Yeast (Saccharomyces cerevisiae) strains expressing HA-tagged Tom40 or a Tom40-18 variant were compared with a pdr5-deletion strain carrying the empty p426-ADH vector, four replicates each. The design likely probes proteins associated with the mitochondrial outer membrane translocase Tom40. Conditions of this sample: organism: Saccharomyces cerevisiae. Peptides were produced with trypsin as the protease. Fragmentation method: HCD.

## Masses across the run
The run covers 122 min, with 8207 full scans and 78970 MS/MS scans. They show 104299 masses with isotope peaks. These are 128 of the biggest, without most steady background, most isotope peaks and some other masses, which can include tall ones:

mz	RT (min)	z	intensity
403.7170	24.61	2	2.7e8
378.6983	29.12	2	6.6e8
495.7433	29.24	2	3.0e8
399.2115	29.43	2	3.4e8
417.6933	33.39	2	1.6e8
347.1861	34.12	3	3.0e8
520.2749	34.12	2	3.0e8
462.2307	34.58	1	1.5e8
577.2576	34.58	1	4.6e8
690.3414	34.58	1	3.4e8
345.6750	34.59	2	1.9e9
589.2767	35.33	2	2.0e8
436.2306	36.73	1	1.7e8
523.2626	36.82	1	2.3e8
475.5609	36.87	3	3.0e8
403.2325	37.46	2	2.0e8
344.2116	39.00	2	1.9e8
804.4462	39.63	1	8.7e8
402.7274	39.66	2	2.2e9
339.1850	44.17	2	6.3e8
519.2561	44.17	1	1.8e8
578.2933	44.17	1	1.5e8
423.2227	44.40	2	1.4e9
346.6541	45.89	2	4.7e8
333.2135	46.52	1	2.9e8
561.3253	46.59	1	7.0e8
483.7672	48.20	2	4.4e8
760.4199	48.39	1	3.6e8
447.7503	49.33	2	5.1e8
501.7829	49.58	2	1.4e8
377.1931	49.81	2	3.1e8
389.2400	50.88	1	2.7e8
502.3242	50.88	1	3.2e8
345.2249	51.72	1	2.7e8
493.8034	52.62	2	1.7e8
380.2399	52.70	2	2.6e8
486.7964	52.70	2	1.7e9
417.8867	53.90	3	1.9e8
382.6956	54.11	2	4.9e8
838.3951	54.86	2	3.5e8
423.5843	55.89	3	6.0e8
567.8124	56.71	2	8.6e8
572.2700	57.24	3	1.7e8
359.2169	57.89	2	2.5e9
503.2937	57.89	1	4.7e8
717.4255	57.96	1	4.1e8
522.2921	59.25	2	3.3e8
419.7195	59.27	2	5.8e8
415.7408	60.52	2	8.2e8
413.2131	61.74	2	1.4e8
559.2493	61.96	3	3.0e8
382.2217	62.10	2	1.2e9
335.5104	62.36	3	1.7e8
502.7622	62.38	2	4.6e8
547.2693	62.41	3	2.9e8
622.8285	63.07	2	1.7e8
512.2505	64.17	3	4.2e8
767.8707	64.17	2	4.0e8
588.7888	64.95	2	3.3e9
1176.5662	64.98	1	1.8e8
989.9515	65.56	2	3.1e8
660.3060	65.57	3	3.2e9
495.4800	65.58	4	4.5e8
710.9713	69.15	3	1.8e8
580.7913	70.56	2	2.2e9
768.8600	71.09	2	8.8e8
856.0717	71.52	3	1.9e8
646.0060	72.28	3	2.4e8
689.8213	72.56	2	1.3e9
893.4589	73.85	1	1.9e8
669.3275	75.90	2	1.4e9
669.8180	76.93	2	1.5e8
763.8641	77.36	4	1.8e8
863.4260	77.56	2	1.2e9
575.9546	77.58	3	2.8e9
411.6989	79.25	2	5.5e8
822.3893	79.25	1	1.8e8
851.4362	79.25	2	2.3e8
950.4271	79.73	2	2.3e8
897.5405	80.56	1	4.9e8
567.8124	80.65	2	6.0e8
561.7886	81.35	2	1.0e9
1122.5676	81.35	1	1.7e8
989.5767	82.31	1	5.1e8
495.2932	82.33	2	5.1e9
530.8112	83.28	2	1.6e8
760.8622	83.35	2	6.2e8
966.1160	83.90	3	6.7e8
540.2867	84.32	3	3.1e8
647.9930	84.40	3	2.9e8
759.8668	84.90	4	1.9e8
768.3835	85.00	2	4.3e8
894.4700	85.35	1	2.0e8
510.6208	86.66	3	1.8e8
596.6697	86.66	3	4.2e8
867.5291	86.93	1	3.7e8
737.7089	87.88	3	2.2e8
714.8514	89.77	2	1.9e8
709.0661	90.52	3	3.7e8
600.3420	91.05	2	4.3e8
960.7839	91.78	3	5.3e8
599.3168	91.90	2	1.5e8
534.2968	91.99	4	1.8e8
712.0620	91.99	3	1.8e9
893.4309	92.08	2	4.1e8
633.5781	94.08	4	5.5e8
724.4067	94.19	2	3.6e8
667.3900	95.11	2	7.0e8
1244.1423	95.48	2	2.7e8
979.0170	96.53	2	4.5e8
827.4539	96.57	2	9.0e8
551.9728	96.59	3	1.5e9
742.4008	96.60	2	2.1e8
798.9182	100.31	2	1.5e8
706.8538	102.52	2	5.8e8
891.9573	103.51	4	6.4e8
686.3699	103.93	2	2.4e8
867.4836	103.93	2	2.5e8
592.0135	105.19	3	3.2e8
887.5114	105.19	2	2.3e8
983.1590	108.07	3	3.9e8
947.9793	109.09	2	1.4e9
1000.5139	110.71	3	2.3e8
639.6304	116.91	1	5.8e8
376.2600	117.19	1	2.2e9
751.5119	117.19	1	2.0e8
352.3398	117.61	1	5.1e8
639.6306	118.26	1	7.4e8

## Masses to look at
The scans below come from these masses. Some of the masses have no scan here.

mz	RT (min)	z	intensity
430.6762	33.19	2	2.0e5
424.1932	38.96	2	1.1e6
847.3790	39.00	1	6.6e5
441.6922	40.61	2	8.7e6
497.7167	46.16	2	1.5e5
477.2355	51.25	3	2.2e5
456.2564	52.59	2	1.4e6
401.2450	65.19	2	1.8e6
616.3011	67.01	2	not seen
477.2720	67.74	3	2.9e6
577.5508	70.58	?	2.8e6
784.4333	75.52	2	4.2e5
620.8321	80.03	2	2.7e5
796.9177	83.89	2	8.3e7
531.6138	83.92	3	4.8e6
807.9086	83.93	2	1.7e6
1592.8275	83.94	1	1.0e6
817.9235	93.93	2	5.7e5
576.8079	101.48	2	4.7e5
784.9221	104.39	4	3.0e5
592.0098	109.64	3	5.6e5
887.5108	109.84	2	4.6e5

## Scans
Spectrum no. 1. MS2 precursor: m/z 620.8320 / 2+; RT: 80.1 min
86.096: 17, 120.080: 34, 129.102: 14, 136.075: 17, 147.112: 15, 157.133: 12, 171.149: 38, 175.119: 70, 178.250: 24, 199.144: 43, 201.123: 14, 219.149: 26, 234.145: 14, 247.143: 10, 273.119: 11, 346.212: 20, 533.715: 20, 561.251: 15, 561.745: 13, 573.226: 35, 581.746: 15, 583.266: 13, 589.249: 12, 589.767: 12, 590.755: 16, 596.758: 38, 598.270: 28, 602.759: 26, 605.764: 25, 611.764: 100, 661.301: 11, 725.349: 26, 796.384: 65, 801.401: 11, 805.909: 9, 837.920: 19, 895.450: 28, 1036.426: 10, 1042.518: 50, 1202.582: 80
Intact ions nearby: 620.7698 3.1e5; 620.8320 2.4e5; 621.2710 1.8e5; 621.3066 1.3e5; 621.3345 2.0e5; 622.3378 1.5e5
Peak labels:
imm F 120.080
y1-H2O 129.102
imm Y 136.075
y1 147.112
a2 171.149
b2 199.144
y2 234.145
b3 346.212
y6 725.349
y7 796.384
y8 895.450
y9 1042.518
Best match: VVFVADYNVSK, 0.99

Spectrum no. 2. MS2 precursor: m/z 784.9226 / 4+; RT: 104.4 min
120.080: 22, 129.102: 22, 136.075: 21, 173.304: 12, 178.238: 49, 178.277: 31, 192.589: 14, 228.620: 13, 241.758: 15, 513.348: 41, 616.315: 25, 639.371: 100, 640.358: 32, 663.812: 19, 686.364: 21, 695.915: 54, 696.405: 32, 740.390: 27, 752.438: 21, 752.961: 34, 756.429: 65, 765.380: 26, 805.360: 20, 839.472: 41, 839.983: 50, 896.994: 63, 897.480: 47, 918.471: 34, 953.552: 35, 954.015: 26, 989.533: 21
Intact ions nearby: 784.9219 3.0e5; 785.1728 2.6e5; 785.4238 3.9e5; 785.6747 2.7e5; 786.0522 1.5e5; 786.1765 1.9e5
Peak labels:
y4 513.348
b13++ 616.315
y11++ 639.371
y12++ 695.915
b9 805.360
y14++ 839.472
y15++ 896.994
b10 918.471
Best match: KDGSASGTTLLEALDC[+71.0371]ILPPTRPTDKPLR, 0.90

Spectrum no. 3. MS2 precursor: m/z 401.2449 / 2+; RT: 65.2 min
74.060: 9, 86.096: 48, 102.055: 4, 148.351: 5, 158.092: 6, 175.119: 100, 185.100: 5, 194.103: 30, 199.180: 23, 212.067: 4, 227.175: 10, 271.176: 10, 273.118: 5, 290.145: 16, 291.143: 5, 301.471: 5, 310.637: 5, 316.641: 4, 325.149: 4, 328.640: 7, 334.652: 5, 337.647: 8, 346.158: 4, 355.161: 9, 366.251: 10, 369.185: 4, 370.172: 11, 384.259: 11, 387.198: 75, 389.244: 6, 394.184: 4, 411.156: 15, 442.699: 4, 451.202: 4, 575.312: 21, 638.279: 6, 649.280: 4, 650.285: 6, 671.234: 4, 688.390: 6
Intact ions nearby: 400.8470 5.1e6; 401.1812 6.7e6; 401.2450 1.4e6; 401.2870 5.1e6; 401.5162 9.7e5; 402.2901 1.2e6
Peak labels:
imm T 74.060
imm L/I 86.096
y1-NH3 158.092
y1 175.119
a2 199.180
b2 227.175
y2-NH3 271.176
y3 389.244
y5 575.312
y6 688.390
Best match: IIADTLR, 0.50

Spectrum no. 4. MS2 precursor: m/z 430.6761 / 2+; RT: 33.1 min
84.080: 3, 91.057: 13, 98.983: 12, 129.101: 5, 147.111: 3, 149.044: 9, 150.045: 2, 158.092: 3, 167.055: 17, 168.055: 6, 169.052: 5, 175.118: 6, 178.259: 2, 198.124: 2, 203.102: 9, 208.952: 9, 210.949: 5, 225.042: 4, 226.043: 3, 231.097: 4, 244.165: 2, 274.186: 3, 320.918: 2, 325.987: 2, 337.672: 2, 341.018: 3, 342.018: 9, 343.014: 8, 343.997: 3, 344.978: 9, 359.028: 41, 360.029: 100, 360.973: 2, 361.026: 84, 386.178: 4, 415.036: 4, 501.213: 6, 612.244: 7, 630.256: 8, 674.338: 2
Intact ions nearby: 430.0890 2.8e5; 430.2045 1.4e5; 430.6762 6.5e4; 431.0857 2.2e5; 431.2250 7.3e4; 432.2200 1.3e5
Peak labels: -
Best match: none found

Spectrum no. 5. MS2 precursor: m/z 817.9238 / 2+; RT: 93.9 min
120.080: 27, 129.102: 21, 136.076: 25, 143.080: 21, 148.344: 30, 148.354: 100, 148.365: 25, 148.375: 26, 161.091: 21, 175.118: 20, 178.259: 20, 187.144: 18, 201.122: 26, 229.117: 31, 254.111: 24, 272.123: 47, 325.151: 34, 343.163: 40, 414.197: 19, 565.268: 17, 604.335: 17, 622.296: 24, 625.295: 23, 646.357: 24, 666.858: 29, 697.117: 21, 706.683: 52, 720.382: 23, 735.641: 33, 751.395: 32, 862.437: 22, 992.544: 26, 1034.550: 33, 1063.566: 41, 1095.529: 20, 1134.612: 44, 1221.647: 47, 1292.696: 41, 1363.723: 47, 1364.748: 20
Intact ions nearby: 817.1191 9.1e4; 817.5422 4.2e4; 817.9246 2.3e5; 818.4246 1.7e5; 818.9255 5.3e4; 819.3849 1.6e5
Peak labels:
imm F 120.080
y1-H2O 129.102
int(AA) 143.080
int(ID-CO) 201.122
int(ID) 229.117
b2-H2O 254.111
b2 272.123
b3-H2O 325.151
b3 343.163
b4 414.197
y5 604.335
b7-H2O 625.295
y6 751.395
y7-NH3 862.437
y8 992.544
y9 1063.566
y10 1134.612
y11 1221.647
y12 1292.696
y13 1363.723
Best match: [+42.0106]-TQAASAAIQFTIDQK, 0.70

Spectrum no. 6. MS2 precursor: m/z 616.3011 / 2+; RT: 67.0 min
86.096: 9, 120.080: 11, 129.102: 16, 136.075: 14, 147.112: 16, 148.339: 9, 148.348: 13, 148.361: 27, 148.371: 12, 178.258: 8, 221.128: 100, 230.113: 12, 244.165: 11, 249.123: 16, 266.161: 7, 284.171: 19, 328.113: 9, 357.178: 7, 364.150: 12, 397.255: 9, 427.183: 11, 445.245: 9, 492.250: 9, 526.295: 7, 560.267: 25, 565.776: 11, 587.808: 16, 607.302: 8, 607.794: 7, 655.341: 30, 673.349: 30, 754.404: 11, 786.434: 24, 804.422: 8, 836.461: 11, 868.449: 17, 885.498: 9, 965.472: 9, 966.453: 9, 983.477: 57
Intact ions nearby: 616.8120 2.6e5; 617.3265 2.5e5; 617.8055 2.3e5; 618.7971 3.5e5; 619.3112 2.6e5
Peak labels:
imm L/I 86.096
imm F 120.080
y1-H2O 129.102
y1 147.112
a2 221.128
b2 249.123
y2-H2O 266.161
y2 284.171
b3 364.150
y3 397.255
y4 526.295
y9++ 565.776
p-H2O++ 607.302
p-NH3++ 607.794
y5 655.341
y6 754.404
y7 868.449
y8-H2O 965.472
y8-NH3 966.453
y8 983.477
Best match: TFDNVEELHK, 0.99

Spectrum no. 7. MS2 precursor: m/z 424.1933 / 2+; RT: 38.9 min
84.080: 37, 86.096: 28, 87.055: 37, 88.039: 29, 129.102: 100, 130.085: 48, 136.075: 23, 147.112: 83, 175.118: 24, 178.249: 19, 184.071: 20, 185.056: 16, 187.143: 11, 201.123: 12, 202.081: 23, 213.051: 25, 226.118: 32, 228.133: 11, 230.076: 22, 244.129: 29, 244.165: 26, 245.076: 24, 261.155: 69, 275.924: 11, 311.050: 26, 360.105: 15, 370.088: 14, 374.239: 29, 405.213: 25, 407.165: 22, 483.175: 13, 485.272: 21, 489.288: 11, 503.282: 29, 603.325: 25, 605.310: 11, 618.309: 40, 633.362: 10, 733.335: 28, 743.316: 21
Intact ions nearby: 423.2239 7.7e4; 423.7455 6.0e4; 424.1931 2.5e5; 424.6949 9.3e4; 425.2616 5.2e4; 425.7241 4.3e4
Peak labels:
imm K-NH3 84.080
imm L/I 86.096
a1 87.055
imm D 88.039
y1-H2O 129.102
y1-NH3 130.085
y1 147.112
a2 202.081
b2-NH3 213.051
int(LN) 228.133
b2 230.076
y2-NH3 244.129
int(DE) 245.076
y2 261.155
int(DDE) 360.105
y3 374.239
y4-H2O 485.272
y4 503.282
y5 618.309
y6 733.335
Best match: NDDELNK, 0.99

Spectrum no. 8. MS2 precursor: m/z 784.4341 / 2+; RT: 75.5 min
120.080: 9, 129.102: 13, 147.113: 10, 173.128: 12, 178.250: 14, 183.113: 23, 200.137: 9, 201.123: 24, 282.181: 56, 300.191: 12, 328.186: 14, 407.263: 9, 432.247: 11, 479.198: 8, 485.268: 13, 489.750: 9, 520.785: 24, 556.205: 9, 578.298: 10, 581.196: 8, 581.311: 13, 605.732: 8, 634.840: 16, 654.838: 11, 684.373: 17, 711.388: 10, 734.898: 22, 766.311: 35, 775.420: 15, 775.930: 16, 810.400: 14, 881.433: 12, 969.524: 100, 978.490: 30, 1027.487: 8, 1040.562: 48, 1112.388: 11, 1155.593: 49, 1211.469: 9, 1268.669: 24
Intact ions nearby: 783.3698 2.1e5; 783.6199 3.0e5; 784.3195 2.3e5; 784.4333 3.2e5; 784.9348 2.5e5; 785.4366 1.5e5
Peak labels:
imm F 120.080
y1-H2O 129.102
y1 147.113
a2 173.128
b2-H2O 183.113
b2 201.123
b3-H2O 282.181
b3 300.191
int(VID) 328.186
y3 407.263
y8++ 485.268
y9++ 520.785
y10++ 578.298
y11++ 634.840
b12++ 654.838
y12++ 684.373
y13++ 734.898
p-H2O++ 775.420
y8 969.524
y9 1040.562
y10 1155.593
y11 1268.669
Best match: VTVIDAPGHRDFIK, 0.99

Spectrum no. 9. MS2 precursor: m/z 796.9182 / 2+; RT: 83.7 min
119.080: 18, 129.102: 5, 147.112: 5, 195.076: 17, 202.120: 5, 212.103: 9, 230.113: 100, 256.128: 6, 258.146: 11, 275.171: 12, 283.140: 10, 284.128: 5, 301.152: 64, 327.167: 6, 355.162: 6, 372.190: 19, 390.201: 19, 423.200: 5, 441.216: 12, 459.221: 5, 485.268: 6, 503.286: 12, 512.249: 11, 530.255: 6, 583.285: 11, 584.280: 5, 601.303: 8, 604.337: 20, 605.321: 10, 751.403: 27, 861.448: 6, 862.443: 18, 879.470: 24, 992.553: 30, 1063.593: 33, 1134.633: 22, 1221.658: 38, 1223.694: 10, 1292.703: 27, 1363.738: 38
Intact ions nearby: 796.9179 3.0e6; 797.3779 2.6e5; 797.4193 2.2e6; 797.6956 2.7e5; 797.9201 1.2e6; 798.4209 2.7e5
Peak labels:
y1-H2O 129.102
y1 147.112
a2 202.120
b2-H2O 212.103
b2 230.113
y2-NH3 258.146
y2 275.171
b3-H2O 283.140
b3-NH3 284.128
b3 301.152
b4-NH3 355.162
b4 372.190
y3 390.201
b5-H2O 441.216
b5 459.221
y4-H2O 485.268
y4 503.286
b6-H2O 512.249
b6 530.255
b7-H2O 583.285
b7-NH3 584.280
b7 601.303
y5 604.337
y6 751.403
y7-H2O 861.448
y7-NH3 862.443
y7 879.470
y8 992.553
y9 1063.593
y10 1134.633
y11 1221.658
y12 1292.703
y13 1363.738
Best match: TQAASAAIQFTIDQK, 0.99

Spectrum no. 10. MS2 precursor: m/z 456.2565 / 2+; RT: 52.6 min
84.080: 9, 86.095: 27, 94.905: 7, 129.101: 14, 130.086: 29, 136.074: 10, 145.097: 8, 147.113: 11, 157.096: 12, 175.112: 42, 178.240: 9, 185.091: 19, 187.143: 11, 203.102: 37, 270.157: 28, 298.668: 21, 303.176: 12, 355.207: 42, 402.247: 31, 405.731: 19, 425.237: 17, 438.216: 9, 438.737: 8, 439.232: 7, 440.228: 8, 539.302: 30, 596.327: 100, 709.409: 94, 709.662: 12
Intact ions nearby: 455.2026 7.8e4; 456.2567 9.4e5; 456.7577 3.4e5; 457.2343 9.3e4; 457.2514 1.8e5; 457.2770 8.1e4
Peak labels:
imm L/I 86.095
b2-H2O 185.091
b2 203.102
y4++ 270.157
y5++ 298.668
y2 303.176
y6++ 355.207
y3 402.247
y7++ 405.731
y4 539.302
y5 596.327
y6 709.409
Best match: TTLGHVQR, 0.99

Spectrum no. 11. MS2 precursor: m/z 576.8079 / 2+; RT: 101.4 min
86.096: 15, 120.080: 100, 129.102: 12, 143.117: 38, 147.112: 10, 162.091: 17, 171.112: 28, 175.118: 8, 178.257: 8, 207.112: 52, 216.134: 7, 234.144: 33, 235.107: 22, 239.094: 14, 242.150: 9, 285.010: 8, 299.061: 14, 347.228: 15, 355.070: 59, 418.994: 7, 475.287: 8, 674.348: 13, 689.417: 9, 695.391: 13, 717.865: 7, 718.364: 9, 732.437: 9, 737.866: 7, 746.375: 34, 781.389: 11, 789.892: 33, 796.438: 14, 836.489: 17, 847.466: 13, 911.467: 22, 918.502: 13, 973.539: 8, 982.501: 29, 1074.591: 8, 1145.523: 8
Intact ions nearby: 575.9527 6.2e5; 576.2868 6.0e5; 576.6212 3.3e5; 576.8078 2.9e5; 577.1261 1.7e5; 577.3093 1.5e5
Peak labels:
imm L/I 86.096
imm F 120.080
a2 143.117
b2 171.112
y1 175.118
b3 242.150
y5 695.391
y6-CH4SO 732.437
y6 796.438
y7-CH4SO 847.466
y7 911.467
y8-CH4SO 918.502
y8 982.501
Best match: GLADTFM[+15.9949]LLR, 0.99

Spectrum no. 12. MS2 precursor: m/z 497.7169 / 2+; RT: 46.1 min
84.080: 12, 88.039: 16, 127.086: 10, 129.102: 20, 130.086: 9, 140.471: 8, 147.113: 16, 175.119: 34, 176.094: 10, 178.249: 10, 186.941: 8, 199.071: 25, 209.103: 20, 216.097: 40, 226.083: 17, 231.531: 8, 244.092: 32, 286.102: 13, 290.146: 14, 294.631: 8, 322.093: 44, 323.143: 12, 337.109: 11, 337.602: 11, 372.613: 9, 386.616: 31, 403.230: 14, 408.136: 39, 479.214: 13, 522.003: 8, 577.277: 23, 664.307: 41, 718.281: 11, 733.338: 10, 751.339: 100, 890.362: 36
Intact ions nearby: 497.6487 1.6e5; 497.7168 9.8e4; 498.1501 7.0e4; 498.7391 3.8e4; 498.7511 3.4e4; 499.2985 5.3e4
Peak labels:
imm D 88.039
y1 175.119
a2 216.097
b2-H2O 226.083
b2 244.092
y2 290.146
y3 403.230
y4 577.277
y5 664.307
y6 751.339
Best match: NESSC[+71.0371]LDR, 0.90

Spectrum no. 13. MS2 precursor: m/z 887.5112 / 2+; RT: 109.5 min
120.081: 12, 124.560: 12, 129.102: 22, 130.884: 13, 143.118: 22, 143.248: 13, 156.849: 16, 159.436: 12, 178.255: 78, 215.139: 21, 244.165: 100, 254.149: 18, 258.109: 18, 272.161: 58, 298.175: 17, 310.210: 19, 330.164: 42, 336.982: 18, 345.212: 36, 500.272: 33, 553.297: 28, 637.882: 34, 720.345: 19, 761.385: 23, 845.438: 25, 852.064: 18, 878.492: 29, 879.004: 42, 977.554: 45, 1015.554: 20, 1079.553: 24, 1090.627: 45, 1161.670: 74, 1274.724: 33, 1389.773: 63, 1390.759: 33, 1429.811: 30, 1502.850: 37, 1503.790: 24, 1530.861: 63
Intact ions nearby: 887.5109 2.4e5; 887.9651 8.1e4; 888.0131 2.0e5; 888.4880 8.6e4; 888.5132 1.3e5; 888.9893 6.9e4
Peak labels:
imm F 120.081
y1-H2O 129.102
a2 143.118
int(IT) 215.139
y2 244.165
b3-H2O 254.149
b3 272.161
int(TID) 330.164
y3 345.212
b5 500.272
y10++ 637.882
p-H2O++ 878.492
p-NH3++ 879.004
y7 977.554
y8 1090.627
y9 1161.670
y11 1389.773
b12 1429.811
y12 1502.850
b13 1530.861
Best match: GITIDIALWK[+42.0470]FETPK, 0.85

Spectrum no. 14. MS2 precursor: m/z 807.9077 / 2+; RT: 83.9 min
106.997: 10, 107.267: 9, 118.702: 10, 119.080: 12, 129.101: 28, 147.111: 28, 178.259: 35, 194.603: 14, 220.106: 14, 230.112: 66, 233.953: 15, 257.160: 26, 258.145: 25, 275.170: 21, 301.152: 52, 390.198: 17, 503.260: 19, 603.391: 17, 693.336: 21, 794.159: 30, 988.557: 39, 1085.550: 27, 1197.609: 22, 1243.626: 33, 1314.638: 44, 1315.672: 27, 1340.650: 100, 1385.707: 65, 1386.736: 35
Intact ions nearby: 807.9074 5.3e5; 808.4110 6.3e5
Peak labels:
y1-H2O 129.101
y1 147.111
b2 230.112
y2-H2O 257.160
y2-NH3 258.145
y2 275.170
b3 301.152
y9 1085.550
y11 1243.626
b13 1340.650
y13 1385.707
Best match: TQAASAAIQFTIDQK + a sodium ion in place of a proton (+21.982 Da) (site open), 0.40

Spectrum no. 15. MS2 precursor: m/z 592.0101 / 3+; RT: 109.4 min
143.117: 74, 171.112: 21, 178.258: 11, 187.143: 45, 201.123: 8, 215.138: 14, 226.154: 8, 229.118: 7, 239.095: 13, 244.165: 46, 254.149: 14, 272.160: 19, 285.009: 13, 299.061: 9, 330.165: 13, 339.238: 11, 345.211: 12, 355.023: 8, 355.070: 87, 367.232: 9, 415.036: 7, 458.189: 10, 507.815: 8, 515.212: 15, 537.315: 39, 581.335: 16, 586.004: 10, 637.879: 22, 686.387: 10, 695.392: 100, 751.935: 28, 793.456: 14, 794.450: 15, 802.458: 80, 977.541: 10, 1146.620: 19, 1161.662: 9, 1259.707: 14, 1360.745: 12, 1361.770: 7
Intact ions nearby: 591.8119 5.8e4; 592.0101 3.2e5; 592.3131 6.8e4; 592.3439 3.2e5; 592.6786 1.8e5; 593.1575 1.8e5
The same neutral mass as scan 13, at another charge and at about the same time. Recurring here: scan 13's b3, y2, y3, y7, y9 and y10++.
Peak labels:
a2 143.117
b2 171.112
int(IT-CO) 187.143
int(IT) 215.138
y2-H2O 226.154
y4-NH3++ 229.118
y2 244.165
b3-H2O 254.149
b3 272.160
int(TID) 330.165
y3 345.211
b4-H2O 367.232
y9++ 581.335
p-H2O+++ 586.004
y10++ 637.879
y11-H2O++ 686.387
y11++ 695.392
y12++ 751.935
y13-H2O++ 793.456
y13++ 802.458
y7 977.541
y9 1161.662
Best match: GITIDIALWK[+42.0470]FETPK, 0.85

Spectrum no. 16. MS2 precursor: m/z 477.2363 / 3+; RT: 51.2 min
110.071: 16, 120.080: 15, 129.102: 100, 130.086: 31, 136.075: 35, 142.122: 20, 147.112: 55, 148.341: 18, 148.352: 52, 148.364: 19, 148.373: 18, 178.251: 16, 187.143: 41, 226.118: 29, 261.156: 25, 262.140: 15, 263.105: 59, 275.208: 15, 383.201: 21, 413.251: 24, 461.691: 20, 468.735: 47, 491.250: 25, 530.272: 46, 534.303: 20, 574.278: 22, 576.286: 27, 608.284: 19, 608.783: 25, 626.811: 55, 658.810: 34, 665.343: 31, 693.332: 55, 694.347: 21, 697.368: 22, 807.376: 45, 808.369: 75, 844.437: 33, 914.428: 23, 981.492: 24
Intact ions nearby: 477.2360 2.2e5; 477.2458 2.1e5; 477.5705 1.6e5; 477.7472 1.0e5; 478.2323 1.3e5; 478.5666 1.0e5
Peak labels:
imm H 110.071
imm F 120.080
y1-H2O 129.102
y1-NH3 130.086
imm Y 136.075
y1 147.112
a2 187.143
y2 275.208
y7++ 491.250
y4 534.303
y9-CH4SO++ 576.286
y9++ 608.284
y9++ iso1 608.783
y10-CH4SO++ 626.811
y10++ 658.810
y5 697.368
y6 844.437
y7 981.492
Best match: LTSM[+15.9949]HFYGW[+15.9949]KK, 0.35; ITSM[+15.9949]HFYGW[+15.9949]KK, 0.35
Mass alone cannot separate the I and L versions.

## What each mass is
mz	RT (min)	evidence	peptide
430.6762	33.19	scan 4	no label
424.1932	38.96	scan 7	NDDELNK
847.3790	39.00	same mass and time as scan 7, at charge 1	NDDELNK
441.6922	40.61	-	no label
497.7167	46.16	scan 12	NESSC[+71.0371]LDR
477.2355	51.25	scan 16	LTSM[+15.9949]HFYGW[+15.9949]KK (only a guess)
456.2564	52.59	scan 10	TTLGHVQR
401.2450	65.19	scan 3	IIADTLR (only a guess)
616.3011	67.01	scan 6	TFDNVEELHK
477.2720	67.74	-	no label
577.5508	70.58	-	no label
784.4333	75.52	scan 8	VTVIDAPGHRDFIK
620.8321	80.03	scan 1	VVFVADYNVSK
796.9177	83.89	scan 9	TQAASAAIQFTIDQK
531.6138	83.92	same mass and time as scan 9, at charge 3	TQAASAAIQFTIDQK
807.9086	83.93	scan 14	TQAASAAIQFTIDQK with a sodium ion in place of a proton (+21.982 Da) (unlocalised) (only a guess)
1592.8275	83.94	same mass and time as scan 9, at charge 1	TQAASAAIQFTIDQK
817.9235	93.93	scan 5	[+42.0106]-TQAASAAIQFTIDQK (uncertain)
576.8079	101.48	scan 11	GLADTFM[+15.9949]LLR
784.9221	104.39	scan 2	KDGSASGTTLLEALDC[+71.0371]ILPPTRPTDKPLR
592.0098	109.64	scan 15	GITIDIALWK[+42.0470]FETPK
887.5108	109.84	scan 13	GITIDIALWK[+42.0470]FETPK